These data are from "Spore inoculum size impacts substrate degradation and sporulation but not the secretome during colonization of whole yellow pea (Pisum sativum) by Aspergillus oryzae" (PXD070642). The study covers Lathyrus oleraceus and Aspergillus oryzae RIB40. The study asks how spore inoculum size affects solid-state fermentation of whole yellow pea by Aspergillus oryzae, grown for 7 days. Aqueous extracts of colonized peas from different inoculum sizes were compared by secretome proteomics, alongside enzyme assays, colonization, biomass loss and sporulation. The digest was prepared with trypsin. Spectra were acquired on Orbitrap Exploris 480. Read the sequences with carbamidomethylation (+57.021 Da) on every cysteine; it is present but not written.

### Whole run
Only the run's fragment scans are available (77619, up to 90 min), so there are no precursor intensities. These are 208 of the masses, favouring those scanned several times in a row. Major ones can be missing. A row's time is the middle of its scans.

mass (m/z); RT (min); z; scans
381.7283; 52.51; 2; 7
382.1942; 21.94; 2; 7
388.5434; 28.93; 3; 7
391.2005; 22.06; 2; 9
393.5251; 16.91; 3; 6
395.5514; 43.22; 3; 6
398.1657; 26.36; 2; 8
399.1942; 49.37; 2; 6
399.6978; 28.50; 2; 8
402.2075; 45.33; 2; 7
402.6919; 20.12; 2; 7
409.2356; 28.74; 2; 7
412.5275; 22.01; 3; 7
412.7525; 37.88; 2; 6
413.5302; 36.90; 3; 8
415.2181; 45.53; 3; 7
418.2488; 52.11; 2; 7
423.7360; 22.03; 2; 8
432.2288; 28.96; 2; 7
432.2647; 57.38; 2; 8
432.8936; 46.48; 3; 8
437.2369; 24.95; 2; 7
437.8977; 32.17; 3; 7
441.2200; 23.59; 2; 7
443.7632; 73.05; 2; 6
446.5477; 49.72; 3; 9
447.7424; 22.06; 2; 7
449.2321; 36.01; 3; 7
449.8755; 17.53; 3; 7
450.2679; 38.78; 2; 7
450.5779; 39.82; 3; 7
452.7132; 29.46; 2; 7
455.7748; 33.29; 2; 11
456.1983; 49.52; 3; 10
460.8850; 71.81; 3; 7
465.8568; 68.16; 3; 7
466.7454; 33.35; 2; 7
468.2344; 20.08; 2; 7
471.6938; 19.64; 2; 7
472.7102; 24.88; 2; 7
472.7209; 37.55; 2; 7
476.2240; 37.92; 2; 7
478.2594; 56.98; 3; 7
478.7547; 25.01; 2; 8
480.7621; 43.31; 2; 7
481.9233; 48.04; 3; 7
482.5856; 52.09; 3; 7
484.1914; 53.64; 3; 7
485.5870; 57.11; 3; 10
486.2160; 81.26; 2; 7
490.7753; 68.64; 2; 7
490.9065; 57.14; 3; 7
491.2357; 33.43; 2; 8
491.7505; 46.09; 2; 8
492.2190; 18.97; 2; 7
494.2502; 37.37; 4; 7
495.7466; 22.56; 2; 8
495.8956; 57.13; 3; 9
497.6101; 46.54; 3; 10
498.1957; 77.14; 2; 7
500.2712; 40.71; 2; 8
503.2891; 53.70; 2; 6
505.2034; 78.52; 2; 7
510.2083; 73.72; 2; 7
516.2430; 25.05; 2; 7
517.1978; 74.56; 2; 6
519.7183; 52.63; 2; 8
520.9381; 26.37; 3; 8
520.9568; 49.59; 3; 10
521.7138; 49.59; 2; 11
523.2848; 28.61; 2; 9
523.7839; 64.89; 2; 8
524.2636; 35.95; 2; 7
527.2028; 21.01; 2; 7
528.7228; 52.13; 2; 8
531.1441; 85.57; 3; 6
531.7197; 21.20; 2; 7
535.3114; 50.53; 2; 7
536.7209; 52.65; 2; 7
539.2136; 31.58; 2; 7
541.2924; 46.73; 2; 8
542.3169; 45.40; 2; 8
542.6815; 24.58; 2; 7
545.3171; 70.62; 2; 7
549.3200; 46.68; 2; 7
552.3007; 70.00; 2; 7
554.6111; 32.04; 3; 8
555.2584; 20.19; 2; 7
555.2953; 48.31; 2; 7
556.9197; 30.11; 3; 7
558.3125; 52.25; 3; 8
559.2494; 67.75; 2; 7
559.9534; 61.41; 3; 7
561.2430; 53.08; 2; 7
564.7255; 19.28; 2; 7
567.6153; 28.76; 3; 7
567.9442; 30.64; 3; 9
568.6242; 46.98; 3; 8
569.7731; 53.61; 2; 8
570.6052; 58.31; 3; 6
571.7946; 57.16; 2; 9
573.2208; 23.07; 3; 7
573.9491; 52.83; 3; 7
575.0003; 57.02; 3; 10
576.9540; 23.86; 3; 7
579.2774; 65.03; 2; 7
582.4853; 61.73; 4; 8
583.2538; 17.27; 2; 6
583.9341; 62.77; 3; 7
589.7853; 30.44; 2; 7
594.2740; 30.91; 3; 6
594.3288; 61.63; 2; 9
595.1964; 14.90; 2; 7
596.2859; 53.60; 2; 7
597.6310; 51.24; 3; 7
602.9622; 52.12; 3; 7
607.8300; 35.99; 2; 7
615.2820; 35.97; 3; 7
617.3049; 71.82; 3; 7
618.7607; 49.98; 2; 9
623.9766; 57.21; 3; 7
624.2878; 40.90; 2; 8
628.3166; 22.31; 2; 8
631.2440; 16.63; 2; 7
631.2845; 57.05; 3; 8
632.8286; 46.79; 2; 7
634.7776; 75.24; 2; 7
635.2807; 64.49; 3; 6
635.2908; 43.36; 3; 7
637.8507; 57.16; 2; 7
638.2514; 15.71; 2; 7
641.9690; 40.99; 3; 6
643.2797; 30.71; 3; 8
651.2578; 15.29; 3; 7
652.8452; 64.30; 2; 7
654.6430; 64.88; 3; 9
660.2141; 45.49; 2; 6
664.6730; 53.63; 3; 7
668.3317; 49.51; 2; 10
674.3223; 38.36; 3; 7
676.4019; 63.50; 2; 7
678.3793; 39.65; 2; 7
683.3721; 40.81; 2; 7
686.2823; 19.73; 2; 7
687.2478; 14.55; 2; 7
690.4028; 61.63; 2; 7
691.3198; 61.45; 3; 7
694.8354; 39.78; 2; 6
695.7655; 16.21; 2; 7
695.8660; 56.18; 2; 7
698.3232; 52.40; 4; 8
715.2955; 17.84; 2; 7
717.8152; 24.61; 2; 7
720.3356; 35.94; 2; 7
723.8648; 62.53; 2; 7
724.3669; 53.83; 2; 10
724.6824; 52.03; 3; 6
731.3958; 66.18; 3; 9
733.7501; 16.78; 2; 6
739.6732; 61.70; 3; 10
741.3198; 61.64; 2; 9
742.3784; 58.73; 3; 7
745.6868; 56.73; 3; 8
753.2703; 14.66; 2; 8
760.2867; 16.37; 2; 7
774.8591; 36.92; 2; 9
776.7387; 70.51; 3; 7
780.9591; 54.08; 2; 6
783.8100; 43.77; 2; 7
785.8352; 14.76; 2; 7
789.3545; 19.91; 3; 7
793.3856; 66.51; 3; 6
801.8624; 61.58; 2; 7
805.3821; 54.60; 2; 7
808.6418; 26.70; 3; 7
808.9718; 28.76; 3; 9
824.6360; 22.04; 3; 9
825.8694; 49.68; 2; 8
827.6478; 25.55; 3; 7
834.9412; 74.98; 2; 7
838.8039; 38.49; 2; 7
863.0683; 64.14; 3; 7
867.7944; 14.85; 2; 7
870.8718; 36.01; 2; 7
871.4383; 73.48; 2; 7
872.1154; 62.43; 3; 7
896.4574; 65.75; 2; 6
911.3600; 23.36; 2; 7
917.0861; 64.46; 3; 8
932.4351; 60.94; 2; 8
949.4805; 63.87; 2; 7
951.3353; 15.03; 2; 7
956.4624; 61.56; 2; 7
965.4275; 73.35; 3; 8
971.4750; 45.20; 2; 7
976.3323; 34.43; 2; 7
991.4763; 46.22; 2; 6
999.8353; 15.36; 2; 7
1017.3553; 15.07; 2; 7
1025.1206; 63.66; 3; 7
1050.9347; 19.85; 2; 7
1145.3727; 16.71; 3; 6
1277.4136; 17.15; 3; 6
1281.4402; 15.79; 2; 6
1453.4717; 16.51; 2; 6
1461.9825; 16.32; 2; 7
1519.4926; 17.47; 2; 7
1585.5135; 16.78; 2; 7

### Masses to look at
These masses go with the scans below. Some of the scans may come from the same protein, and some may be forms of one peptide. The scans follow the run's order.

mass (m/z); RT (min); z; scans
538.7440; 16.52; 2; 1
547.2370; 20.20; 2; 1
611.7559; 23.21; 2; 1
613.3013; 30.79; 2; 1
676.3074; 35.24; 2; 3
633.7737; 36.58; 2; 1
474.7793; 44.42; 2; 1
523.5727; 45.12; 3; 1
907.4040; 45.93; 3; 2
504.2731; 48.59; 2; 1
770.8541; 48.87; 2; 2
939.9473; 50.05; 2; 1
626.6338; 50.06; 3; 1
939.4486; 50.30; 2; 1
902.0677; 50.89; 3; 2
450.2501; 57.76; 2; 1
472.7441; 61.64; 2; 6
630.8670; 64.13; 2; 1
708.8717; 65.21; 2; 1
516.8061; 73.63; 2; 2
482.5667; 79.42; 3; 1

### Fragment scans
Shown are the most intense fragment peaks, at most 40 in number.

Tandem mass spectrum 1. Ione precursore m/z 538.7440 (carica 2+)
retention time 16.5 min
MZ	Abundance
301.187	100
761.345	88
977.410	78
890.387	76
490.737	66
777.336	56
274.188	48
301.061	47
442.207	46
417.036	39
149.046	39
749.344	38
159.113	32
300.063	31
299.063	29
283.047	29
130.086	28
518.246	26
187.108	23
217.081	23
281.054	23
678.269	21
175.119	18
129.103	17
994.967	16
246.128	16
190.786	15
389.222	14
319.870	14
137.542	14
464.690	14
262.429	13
Peptide: VSEGGEEDVR
Reliability: 99%
Protein: DNA, SC003 (AO090003001188, Q2UJJ3)
Peak identities: 159.113 [a2], 175.119 [y1], 187.108 [b2], 274.188 [y2], 761.345 [y7], 890.387 [y8]

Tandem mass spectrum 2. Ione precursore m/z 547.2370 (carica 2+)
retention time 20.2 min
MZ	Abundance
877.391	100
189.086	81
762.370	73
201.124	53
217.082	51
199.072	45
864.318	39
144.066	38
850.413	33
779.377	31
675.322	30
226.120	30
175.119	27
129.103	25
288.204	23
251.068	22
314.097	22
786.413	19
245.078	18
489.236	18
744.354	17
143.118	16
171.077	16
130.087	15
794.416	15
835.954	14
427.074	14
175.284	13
Peptide: DTDSEEEIR
Reliability: 90%
Protein: Calmodulin (cmdA, P60205)
Peak identities: 175.119 [y1], 189.086 [a2], 199.072 [b2-H2O], 217.082 [b2], 288.204 [y2], 314.097 [b3-H2O], 675.322 [y5], 744.354 [y6-H2O], 762.370 [y6], 877.391 [y7]

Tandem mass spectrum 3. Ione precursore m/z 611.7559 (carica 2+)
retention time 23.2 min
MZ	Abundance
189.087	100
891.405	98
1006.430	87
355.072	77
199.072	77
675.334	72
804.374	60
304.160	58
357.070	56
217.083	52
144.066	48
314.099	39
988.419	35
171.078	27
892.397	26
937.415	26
Relative to scan 2, this peptide measures about 129.04 Da heavier. The peaks in common include that scan's b2. Shifted by that mass: scan 2's y1 to 304.160 (y2 here), y5 to 804.374 (y6 here), y6 to 891.405 (y7 here), y7 to 1006.430 (y8 here).
Peptide: DTDSEEEIRE
Reliability: 99%
Protein: Calmodulin (cmdA, P60205)
Peak identities: 189.087 [a2], 199.072 [b2-H2O], 217.083 [b2], 304.160 [y2], 314.099 [b3-H2O], 675.334 [y5], 804.374 [y6], 891.405 [y7], 988.419 [y8-H2O], 1006.430 [y8]

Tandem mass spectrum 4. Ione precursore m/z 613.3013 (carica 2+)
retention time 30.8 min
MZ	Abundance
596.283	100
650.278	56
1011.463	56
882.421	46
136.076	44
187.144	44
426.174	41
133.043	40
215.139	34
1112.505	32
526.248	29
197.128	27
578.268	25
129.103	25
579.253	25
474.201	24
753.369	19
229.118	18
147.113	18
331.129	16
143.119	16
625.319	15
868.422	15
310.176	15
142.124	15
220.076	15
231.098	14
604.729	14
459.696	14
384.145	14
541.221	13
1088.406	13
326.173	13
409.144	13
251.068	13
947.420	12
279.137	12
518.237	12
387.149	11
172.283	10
Peptide: LTEEQVSEYK
Reliability: 99%
Protein: Calmodulin (cmdA, P60205)
Peak identities: 129.103 [y1-H2O], 136.076 [imm. Y], 147.113 [y1], 187.144 [a2], 197.128 [b2-H2O], 215.139 [b2], 310.176 [y2], 326.173 [b3-H2O], 387.149 [internal EEQ], 526.248 [y4], 625.319 [y5], 882.421 [y7], 1011.463 [y8], 1112.505 [y9]

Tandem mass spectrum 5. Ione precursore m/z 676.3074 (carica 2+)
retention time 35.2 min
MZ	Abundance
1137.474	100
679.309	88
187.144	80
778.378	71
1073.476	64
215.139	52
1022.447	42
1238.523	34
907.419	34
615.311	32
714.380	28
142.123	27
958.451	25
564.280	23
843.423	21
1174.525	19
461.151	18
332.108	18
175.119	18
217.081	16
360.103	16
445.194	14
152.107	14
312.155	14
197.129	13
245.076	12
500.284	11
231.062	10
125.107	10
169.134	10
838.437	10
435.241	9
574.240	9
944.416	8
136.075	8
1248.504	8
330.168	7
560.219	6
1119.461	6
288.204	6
Peptide: LTDDEVDEM[+15.9949]IR
Reliability: 99%
Protein: Calmodulin (cmdA, P60205)
Peak identities: 175.119 [y1], 187.144 [a2], 197.129 [b2-H2O], 215.139 [b2], 217.081 [internal TD], 231.062 [internal DD], 245.076 [internal DE], 288.204 [y2], 312.155 [b3-H2O], 330.168 [b3], 332.108 [internal TDD], 360.103 [internal DDE], 435.241 [y3], 445.194 [b4], 461.151 [internal TDDE], 500.284 [y4-CH4SO], 564.280 [y4], 574.240 [b5], 615.311 [y5-CH4SO], 679.309 [y5], 714.380 [y6-CH4SO], 778.378 [y6], 843.423 [y7-CH4SO], 907.419 [y7], 958.451 [y8-CH4SO], 1022.447 [y8], 1073.476 [y9-CH4SO], 1119.461 [y9-H2O], 1137.474 [y9], 1174.525 [y10-CH4SO], 1238.523 [y10]

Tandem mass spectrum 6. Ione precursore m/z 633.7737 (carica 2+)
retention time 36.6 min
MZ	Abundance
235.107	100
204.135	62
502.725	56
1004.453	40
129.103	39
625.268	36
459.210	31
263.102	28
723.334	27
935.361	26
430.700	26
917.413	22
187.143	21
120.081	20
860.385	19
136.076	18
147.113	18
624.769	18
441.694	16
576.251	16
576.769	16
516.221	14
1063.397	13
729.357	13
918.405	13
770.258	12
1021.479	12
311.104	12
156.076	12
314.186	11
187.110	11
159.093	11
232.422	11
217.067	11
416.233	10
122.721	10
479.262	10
Peptide: DFSGHDEFQGK
Reliability: 99%
Protein: Carboxypeptidase (AO090012000706, Q2UC77)
Peak identities: 120.081 [imm. F], 129.103 [y1-H2O], 147.113 [y1], 187.110 [y2-NH3], 204.135 [y2], 235.107 [a2], 263.102 [b2], 430.700 [y7²⁺], 459.210 [y8²⁺], 479.262 [y4], 502.725 [y9²⁺], 576.251 [y10²⁺], 624.769 [parent-H2O²⁺], 625.268 [parent-NH3²⁺], 723.334 [y6], 860.385 [y7], 917.413 [y8], 935.361 [b8], 1004.453 [y9], 1063.397 [b9]

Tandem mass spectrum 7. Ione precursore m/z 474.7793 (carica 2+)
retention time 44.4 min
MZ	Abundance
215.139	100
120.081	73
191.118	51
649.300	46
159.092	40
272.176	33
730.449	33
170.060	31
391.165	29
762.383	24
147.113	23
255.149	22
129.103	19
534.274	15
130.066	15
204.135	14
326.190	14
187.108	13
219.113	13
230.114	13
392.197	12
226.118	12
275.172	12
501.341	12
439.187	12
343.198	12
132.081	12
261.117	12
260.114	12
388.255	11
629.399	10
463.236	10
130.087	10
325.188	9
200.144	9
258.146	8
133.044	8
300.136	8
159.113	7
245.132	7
Peptide: AFTQILQK
Reliability: 99%
Protein: Carboxypeptidase (AO090012000706, Q2UC77)
Peak identities: 120.081 [imm. F], 129.103 [y1-H2O], 130.087 [y1-NH3], 147.113 [y1], 191.118 [a2], 219.113 [b2], 258.146 [y2-NH3], 275.172 [y2], 325.188 [internal TQI-H2O], 343.198 [internal TQI], 388.255 [y3], 501.341 [y4], 629.399 [y5], 730.449 [y6]

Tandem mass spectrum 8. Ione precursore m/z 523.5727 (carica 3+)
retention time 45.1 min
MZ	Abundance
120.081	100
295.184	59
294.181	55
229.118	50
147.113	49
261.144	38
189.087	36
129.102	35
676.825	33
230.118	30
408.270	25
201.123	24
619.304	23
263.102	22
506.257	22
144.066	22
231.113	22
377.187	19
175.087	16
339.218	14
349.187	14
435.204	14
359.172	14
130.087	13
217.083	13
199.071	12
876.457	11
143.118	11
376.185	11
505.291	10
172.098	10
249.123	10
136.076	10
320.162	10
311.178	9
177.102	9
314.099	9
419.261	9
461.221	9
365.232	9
Peptide: DTDSEEEIREAFK
Reliability: 85%
Protein: Calmodulin (cmdA, P60205)
Peak identities: 120.081 [imm. F], 129.102 [y1-H2O], 130.087 [y1-NH3], 147.113 [y1], 189.087 [a2], 199.071 [b2-H2O], 217.083 [b2], 294.181 [y2], 314.099 [b3-H2O], 619.304 [y10²⁺], 676.825 [y11²⁺]

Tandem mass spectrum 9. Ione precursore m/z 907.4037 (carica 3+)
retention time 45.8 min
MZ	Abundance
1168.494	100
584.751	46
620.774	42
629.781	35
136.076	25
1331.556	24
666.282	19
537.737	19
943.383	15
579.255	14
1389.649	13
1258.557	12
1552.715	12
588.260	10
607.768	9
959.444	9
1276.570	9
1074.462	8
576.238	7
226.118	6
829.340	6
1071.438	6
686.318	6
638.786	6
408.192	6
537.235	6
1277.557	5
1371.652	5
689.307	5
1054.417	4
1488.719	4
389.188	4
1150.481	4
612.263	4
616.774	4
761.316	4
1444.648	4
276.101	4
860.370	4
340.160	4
Peptide: M[+15.9949]QIYHGNVDTTLYPQNYEETCK
Reliability: 99%
Protein: Acetylxylan esterase A (axeA, Q75P26)
Peak identities: 136.076 [imm. Y], 226.118 [internal PQ], 276.101 [b2], 340.160 [internal PQN], 389.188 [b3], 408.192 [y3], 537.235 [y4], 537.737 [b9²⁺], 576.238 [y9-NH3²⁺], 579.255 [b10-H2O²⁺], 584.751 [y9²⁺], 588.260 [b10²⁺], 629.781 [b11-H2O²⁺], 638.786 [b11²⁺], 666.282 [y5], 686.318 [b12-H2O²⁺], 689.307 [b5], 829.340 [y6], 860.370 [b7], 943.383 [y7], 959.444 [b8], 1054.417 [y8-NH3], 1071.438 [y8], 1074.462 [b9], 1150.481 [y9-H2O], 1168.494 [y9], 1258.557 [b11-H2O], 1276.570 [b11], 1331.556 [y10], 1371.652 [b12-H2O], 1389.649 [b12], 1444.648 [y11], 1488.719 [b13-CH4SO], 1552.715 [b13]

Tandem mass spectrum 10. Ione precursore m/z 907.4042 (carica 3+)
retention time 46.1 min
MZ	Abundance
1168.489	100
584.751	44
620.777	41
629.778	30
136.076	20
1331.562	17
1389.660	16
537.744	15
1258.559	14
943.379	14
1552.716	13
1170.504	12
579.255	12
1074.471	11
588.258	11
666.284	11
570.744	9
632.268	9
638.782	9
Same precursor as scan 9 and at about the same time. Recurring here: that scan's b11²⁺, b12, b13, y5, y7, y9, y9²⁺ and y10.
Peptide: M[+15.9949]QIYHGNVDTTLYPQNYEETCK
Reliability: 90%
Protein: Acetylxylan esterase A (axeA, Q75P26)
Peak identities: 136.076 [imm. Y], 537.744 [b9²⁺], 579.255 [b10-H2O²⁺], 584.751 [y9²⁺], 588.258 [b10²⁺], 629.778 [b11-H2O²⁺], 632.268 [internal PQNYE], 638.782 [b11²⁺], 666.284 [y5], 943.379 [y7], 1074.471 [b9], 1168.489 [y9], 1258.559 [b11-H2O], 1331.562 [y10], 1389.660 [b12], 1552.716 [b13]

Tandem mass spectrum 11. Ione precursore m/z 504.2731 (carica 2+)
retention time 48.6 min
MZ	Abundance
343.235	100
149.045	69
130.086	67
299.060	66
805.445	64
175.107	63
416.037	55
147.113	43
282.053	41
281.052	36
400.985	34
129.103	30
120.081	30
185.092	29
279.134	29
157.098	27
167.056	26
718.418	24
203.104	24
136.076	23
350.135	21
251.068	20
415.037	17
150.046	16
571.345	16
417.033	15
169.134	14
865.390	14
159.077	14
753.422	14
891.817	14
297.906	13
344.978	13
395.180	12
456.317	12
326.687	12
Peptide: TTSFDIPVK
Reliability: 99%
Protein: DNA, SC012 (AO090012000154, Q2UDJ1)
Peak identities: 120.081 [imm. F], 129.103 [y1-H2O], 130.086 [y1-NH3], 147.113 [y1], 175.107 [a2], 185.092 [b2-H2O], 203.104 [b2], 343.235 [y3], 350.135 [internal SFD], 456.317 [y4], 571.345 [y5], 718.418 [y6], 805.445 [y7]

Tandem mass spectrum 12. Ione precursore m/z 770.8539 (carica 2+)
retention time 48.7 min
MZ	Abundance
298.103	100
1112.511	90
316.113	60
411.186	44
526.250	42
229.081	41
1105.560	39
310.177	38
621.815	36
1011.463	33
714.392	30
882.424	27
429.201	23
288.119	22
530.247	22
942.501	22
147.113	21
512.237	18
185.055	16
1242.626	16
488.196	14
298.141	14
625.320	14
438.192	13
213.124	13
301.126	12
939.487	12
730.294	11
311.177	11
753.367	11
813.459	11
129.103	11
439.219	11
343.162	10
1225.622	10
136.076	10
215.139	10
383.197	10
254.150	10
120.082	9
Relative to scan 4, this peptide measures about 315.11 Da heavier. The peaks in common include that scan's y1, y2, y4, y5, y7, y8 and y9. Shifted by that mass: that scan's b2 to 530.247 (b5 here).
Peptide: [+42.0106]-ADSLTEEQVSEYK
Reliability: 99%
Protein: Calmodulin (cmdA, P60205)
Peak identities: 129.103 [y1-H2O], 136.076 [imm. Y], 147.113 [y1], 215.139 [internal LT], 229.081 [b2], 288.119 [a3], 298.103 [b3-H2O], 310.177 [y2], 316.113 [b3], 411.186 [b4-H2O], 429.201 [b4], 439.219 [y3], 488.196 [internal TEEQ], 512.237 [b5-H2O], 526.250 [y4], 530.247 [b5], 625.320 [y5], 753.367 [y6], 882.424 [y7], 1011.463 [y8], 1112.511 [y9]

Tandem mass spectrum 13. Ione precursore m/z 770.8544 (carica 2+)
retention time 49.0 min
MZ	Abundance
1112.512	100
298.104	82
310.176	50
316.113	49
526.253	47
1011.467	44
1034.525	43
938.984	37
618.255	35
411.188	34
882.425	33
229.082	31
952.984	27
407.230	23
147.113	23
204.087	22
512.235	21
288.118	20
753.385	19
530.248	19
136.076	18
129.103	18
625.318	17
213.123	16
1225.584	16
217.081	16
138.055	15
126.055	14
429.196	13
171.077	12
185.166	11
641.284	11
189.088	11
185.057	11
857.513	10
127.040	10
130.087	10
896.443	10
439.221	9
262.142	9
The same precursor as scan 12 and at about the same time. Shared peaks include that scan's y1, y2, y3, y4, y5, y7, y8 and y9.
Peptide: [+42.0106]-ADSLTEEQVSEYK
Reliability: 99%
Protein: Calmodulin (cmdA, P60205)
Peak identities: 129.103 [y1-H2O], 130.087 [y1-NH3], 136.076 [imm. Y], 147.113 [y1], 189.088 [internal SE-CO], 217.081 [internal SE], 229.082 [b2], 288.118 [a3], 298.104 [b3-H2O], 310.176 [y2], 316.113 [b3], 411.188 [b4-H2O], 429.196 [b4], 439.221 [y3], 512.235 [b5-H2O], 526.253 [y4], 530.248 [b5], 625.318 [y5], 641.284 [b6-H2O], 753.385 [y6], 882.425 [y7], 1011.467 [y8], 1112.512 [y9], 1225.584 [y10]

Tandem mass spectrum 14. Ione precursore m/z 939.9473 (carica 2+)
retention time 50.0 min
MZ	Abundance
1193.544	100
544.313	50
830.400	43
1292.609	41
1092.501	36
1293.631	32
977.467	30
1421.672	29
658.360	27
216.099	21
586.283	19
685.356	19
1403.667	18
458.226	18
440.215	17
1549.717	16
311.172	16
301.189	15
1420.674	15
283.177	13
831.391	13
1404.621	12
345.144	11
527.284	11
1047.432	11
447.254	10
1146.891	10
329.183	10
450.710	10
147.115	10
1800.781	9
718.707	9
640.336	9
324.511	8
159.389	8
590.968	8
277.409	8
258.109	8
Peptide: AGSLEQVTDFGDNPSNVK selected as M+1
Reliability: 99%
Protein: Acetylxylan esterase A (axeA, Q75P26)
Peak identities: 147.115 [y1], 216.099 [b3], 258.109 [internal EQ], 301.189 [a4], 311.172 [b4-H2O], 329.183 [b4], 440.215 [b5-H2O], 447.254 [y4], 458.226 [b5], 527.284 [y5-NH3], 544.313 [y5], 586.283 [b6], 640.336 [y6-H2O], 658.360 [y6], 685.356 [b7], 830.400 [y8], 977.467 [y9], 1092.501 [y10], 1193.544 [y11], 1292.609 [y12], 1403.667 [y13-NH3], 1420.674 [y13], 1421.672 [y13 M+1], 1549.717 [y14]

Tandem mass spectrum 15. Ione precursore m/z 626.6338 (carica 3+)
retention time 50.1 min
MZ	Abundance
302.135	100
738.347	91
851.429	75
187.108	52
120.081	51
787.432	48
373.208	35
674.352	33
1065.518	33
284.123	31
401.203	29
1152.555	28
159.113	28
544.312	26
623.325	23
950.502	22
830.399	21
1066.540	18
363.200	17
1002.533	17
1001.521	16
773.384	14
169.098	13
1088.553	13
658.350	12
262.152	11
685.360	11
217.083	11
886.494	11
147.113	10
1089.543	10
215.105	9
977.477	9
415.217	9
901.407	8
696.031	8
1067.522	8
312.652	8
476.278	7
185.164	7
Peptide: AGSLEQVTDFGDNPSNVK
Reliability: 90%
Protein: Acetylxylan esterase A (axeA, Q75P26)
Peak identities: 120.081 [imm. F], 147.113 [y1], 544.312 [y5], 658.350 [y6], 685.360 [b7], 773.384 [y7], 830.399 [y8], 977.477 [y9]
Probable co-eluting peptide: VSDVIDM[+15.9949]ITSR, charge 2, m/z 626.31; its peaks: 187.108 [b2], 262.152 [y2], 302.135 [b3], 363.200 [y3], 401.203 [b4], 623.325 [y5], 738.347 [y6], 851.429 [y7], 950.502 [y8], 1152.555 [y10]

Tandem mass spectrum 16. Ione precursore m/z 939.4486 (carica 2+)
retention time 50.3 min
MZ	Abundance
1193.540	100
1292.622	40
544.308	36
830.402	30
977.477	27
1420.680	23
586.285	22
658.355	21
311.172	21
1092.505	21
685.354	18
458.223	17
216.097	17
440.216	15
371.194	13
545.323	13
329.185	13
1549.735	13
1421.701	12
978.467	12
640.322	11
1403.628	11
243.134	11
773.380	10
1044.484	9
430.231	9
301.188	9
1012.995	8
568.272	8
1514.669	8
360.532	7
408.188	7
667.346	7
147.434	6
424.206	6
Same neutral mass as scan 15, in a different charge state and at about the same time. Recurring here: scan 15's b7, y5, y6, y7, y8 and y9.
Peptide: AGSLEQVTDFGDNPSNVK
Reliability: 99%
Protein: Acetylxylan esterase A (axeA, Q75P26)
Peak identities: 216.097 [b3], 243.134 [internal LE], 301.188 [a4], 311.172 [b4-H2O], 329.185 [b4], 371.194 [internal LEQ], 430.231 [y4-NH3], 440.216 [b5-H2O], 458.223 [b5], 544.308 [y5], 568.272 [b6-H2O], 586.285 [b6], 658.355 [y6], 667.346 [b7-H2O], 685.354 [b7], 773.380 [y7], 830.402 [y8], 977.477 [y9], 1092.505 [y10], 1193.540 [y11], 1292.622 [y12], 1403.628 [y13-NH3], 1420.680 [y13], 1549.735 [y14]

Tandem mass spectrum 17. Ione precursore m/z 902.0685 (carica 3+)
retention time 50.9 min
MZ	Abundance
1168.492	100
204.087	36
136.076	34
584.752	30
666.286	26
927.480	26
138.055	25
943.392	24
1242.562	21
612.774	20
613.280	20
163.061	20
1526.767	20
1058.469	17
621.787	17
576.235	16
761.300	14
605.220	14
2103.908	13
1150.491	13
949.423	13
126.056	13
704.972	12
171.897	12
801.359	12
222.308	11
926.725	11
Against scan 9, the neutral mass is about 16.01 Da lighter. Shared peaks include scan 9's y5, y7, y9 and y9²⁺. Shifted by that mass: scan 9's b9 to 1058.469.
Peptide: MQIYHGNVDTTLYPQNYEETCK
Reliability: 60%
Protein: Acetylxylan esterase A (axeA, Q75P26), if the peptide is right
Peak identities: 136.076 [imm. Y], 576.235 [y9-NH3²⁺], 584.752 [y9²⁺], 621.787 [b11-H2O²⁺], 666.286 [y5], 943.392 [y7], 1058.469 [b9], 1150.491 [y9-H2O], 1168.492 [y9], 1242.562 [b11-H2O]

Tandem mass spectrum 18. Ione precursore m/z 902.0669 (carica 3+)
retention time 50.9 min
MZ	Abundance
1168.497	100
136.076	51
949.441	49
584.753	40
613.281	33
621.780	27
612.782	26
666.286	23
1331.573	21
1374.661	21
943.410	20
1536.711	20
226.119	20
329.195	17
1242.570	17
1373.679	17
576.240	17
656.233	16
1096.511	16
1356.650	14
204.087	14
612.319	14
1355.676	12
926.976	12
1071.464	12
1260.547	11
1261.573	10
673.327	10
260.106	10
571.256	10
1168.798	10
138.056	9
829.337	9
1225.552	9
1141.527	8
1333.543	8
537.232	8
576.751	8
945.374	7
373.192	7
Against scan 9, the neutral mass is about 16.01 Da lighter. The peaks in common include that scan's y4, y5, y6, y9, y9²⁺ and y10. Moved by the same mass: that scan's b11 to 1260.547, b13 to 1536.711.
Peptide: MQIYHGNVDTTLYPQNYEETCK
Reliability: 90%
Protein: Acetylxylan esterase A (axeA, Q75P26)
Peak identities: 136.076 [imm. Y], 226.119 [internal PQ], 260.106 [b2], 373.192 [b3], 537.232 [y4], 571.256 [b10-H2O²⁺], 576.240 [y9-NH3²⁺], 584.753 [y9²⁺], 621.780 [b11-H2O²⁺], 666.286 [y5], 829.337 [y6], 1141.527 [b10-H2O], 1168.497 [y9], 1242.570 [b11-H2O], 1260.547 [b11], 1331.573 [y10], 1356.650 [b12-NH3], 1373.679 [b12], 1536.711 [b13]

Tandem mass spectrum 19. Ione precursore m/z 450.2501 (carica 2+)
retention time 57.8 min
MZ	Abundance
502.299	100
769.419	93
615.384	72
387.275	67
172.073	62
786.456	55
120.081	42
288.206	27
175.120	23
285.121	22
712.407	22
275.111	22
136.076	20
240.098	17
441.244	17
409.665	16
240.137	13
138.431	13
Peptide: [+42.0106]-AGNLDVLR
Reliability: 99%
Protein: DNA, SC012 (AO090012000154, Q2UDJ1)
Peak identities: 172.073 [internal GN], 175.120 [y1], 285.121 [b3], 288.206 [y2], 387.275 [y3], 441.244 [parent-H2O²⁺], 502.299 [y4], 615.384 [y5], 712.407 [y6-NH3], 769.419 [y7-NH3], 786.456 [y7]

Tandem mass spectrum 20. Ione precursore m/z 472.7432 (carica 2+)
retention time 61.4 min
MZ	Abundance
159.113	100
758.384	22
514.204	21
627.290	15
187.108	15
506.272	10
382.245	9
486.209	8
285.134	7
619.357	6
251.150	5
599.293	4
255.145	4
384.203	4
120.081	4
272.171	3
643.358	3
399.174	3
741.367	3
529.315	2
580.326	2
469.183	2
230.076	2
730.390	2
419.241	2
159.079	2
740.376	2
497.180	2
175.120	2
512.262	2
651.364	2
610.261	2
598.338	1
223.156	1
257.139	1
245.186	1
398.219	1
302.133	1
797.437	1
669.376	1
Peptide: SVDNFHLL
Reliability: 99%
Protein: Carboxypeptidase (AO090012000706, Q2UC77)
Peak identities: 120.081 [imm. F], 159.113 [a2], 187.108 [b2], 223.156 [internal HL-CO], 230.076 [internal DN], 245.186 [y2], 251.150 [internal HL], 257.139 [internal FH-CO], 285.134 [internal FH], 302.133 [b3], 382.245 [y3], 398.219 [internal FHL], 512.262 [internal NFHL], 514.204 [internal DNFH], 529.315 [y4], 643.358 [y5], 740.376 [y6-H2O], 758.384 [y6]

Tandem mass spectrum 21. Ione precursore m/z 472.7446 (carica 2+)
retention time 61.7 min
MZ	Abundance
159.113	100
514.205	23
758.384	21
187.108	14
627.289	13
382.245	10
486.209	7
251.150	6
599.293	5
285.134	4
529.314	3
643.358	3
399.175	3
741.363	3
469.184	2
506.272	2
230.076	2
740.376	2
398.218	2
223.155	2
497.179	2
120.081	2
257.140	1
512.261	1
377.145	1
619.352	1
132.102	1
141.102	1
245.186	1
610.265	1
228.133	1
Same precursor as scan 20 and at about the same time. Recurring here: scan 20's b2, y2, y3, y4, y5 and y6.
Peptide: SVDNFHLL
Reliability: 99%
Protein: Carboxypeptidase (AO090012000706, Q2UC77)
Peak identities: 120.081 [imm. F], 132.102 [y1], 159.113 [a2], 187.108 [b2], 223.155 [internal HL-CO], 230.076 [internal DN], 245.186 [y2], 251.150 [internal HL], 257.140 [internal FH-CO], 285.134 [internal FH], 377.145 [internal DNF], 382.245 [y3], 398.218 [internal FHL], 399.175 [internal NFH], 512.261 [internal NFHL], 514.205 [internal DNFH], 529.314 [y4], 643.358 [y5], 740.376 [y6-H2O], 741.363 [y6-NH3], 758.384 [y6]

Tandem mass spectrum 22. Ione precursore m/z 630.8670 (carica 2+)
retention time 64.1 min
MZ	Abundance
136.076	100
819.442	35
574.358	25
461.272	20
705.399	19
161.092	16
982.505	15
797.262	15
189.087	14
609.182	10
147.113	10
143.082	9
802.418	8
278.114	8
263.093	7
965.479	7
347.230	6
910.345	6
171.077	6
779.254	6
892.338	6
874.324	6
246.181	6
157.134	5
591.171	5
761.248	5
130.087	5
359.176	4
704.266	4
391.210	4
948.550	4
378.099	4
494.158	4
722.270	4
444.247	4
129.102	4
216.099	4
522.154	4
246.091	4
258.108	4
Peptide: ALQAFTQILQK
Reliability: 45%
Alternative assignments: TARQVGTTVTVK - 25%
More than one sequence is compatible with the scan.
Protein: Carboxypeptidase (AO090012000706, Q2UC77), if the peptide is right
Peak identities, assuming the first: 129.102 [y1-H2O], 130.087 [y1-NH3], 147.113 [y1], 157.134 [a2], 948.550 [y8]

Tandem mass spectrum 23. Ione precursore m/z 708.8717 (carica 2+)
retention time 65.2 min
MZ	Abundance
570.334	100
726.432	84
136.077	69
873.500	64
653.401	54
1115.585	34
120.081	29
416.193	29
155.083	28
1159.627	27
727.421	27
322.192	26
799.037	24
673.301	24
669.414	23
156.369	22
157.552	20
Peptide: GPFNQFGVPALNR
Reliability: 99%
Protein: DNA, SC003 (AO090003001188, Q2UJJ3)
Peak identities: 120.081 [imm. F], 155.083 [b2], 416.193 [b4], 570.334 [y5], 669.414 [y6], 673.301 [b6-H2O], 726.432 [y7], 873.500 [y8], 1115.585 [y10]

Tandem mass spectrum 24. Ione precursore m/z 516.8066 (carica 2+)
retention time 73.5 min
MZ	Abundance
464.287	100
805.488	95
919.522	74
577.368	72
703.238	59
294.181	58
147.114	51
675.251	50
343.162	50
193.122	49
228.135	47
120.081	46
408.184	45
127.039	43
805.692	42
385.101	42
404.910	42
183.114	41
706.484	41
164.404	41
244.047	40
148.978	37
Peptide: LNDLIGLFK
Reliability: 99%
Protein: DNA, SC012 (AO090012000154, Q2UDJ1)
Peak identities: 120.081 [imm. F], 147.114 [y1], 228.135 [b2], 294.181 [y2], 343.162 [b3], 464.287 [y4], 577.368 [y5], 805.488 [y7], 919.522 [y8]

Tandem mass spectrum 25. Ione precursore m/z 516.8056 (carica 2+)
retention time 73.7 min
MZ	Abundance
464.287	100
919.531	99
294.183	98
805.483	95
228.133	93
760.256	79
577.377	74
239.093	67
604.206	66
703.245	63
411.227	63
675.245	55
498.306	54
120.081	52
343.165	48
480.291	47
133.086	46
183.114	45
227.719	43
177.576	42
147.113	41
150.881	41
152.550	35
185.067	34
The same precursor as scan 24 and at about the same time. Shared peaks include that scan's b2, b3, y1, y2, y4, y5, y7 and y8.
Peptide: LNDLIGLFK
Reliability: 99%
Protein: DNA, SC012 (AO090012000154, Q2UDJ1)
Peak identities: 120.081 [imm. F], 147.113 [y1], 228.133 [b2], 294.183 [y2], 343.165 [b3], 464.287 [y4], 577.377 [y5], 805.483 [y7], 919.531 [y8]

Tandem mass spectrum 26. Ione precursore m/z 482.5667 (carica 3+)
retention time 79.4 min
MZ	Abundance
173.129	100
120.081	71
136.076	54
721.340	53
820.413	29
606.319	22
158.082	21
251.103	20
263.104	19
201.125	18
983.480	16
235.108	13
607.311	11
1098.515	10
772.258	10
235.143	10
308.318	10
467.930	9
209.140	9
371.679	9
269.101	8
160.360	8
Peptide: SLFDYVDFFHR
Reliability: 99%
Protein: DNA, SC113 (AO090120000075, Q2U6W0)
Peak identities: 120.081 [imm. F], 136.076 [imm. Y], 173.129 [a2], 201.125 [b2], 235.108 [internal FD-CO], 263.104 [internal FD], 606.319 [y4], 721.340 [y5], 820.413 [y6], 983.480 [y7], 1098.515 [y8]

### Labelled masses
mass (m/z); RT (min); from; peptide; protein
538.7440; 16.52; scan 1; VSEGGEEDVR; DNA, SC003 (Q2UJJ3)
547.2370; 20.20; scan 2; DTDSEEEIR; cmdA
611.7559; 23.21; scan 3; DTDSEEEIRE; cmdA
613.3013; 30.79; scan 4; LTEEQVSEYK; cmdA
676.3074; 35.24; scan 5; LTDDEVDEM[+15.9949]IR; cmdA
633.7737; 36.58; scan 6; DFSGHDEFQGK; Carboxypeptidase (Q2UC77)
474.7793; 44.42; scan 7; AFTQILQK; Carboxypeptidase (Q2UC77)
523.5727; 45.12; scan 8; DTDSEEEIREAFK; cmdA
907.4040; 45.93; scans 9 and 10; M[+15.9949]QIYHGNVDTTLYPQNYEETCK; axeA
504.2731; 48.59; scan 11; TTSFDIPVK; DNA, SC012 (Q2UDJ1)
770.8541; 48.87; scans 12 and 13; [+42.0106]-ADSLTEEQVSEYK; cmdA
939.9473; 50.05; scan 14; AGSLEQVTDFGDNPSNVK selected as M+1; axeA
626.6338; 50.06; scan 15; AGSLEQVTDFGDNPSNVK; axeA
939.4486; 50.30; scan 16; AGSLEQVTDFGDNPSNVK; axeA
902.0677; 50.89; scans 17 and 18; MQIYHGNVDTTLYPQNYEETCK; axeA
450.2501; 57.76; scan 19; [+42.0106]-AGNLDVLR; DNA, SC012 (Q2UDJ1)
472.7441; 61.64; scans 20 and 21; SVDNFHLL; Carboxypeptidase (Q2UC77)
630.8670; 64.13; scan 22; ALQAFTQILQK (only a guess); Carboxypeptidase (Q2UC77), if the peptide is right
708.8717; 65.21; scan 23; GPFNQFGVPALNR; DNA, SC003 (Q2UJJ3)
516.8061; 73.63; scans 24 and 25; LNDLIGLFK; DNA, SC012 (Q2UDJ1)
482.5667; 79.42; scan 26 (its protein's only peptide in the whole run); SLFDYVDFFHR; DNA, SC113 (Q2U6W0) (rests on one peptide)

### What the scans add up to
- Scans 1 and 23: 2 peptides of DNA, SC003 (AO090003001188, Q2UJJ3). These scans cover residues 52-64 and 181-190 of its 438 residues.
- Scans 2, 3, 4, 5, 8, 12 and 13: 6 peptides of Calmodulin (cmdA, P60205). These scans cover residues 2-14, 79-91 and 117-127 of its 149 residues.
- Scans 6, 7, 20 and 21: 3 peptides of Carboxypeptidase (AO090012000706, Q2UC77). These scans cover residues 411-421, 438-445 and 465-472 of its 478 residues. Scan 22 may belong here too.
- Scans 9, 10, 14, 15, 16 and 18: 2 peptides of Acetylxylan esterase A (axeA, Q75P26). These scans cover residues 32-49 and 225-246 of its 307 residues. Scan 17 may belong here too.
- Scans 11, 19, 24 and 25: 3 peptides of DNA, SC012 (AO090012000154, Q2UDJ1). These scans cover residues 2-9, 117-125 and 155-163 of its 359 residues.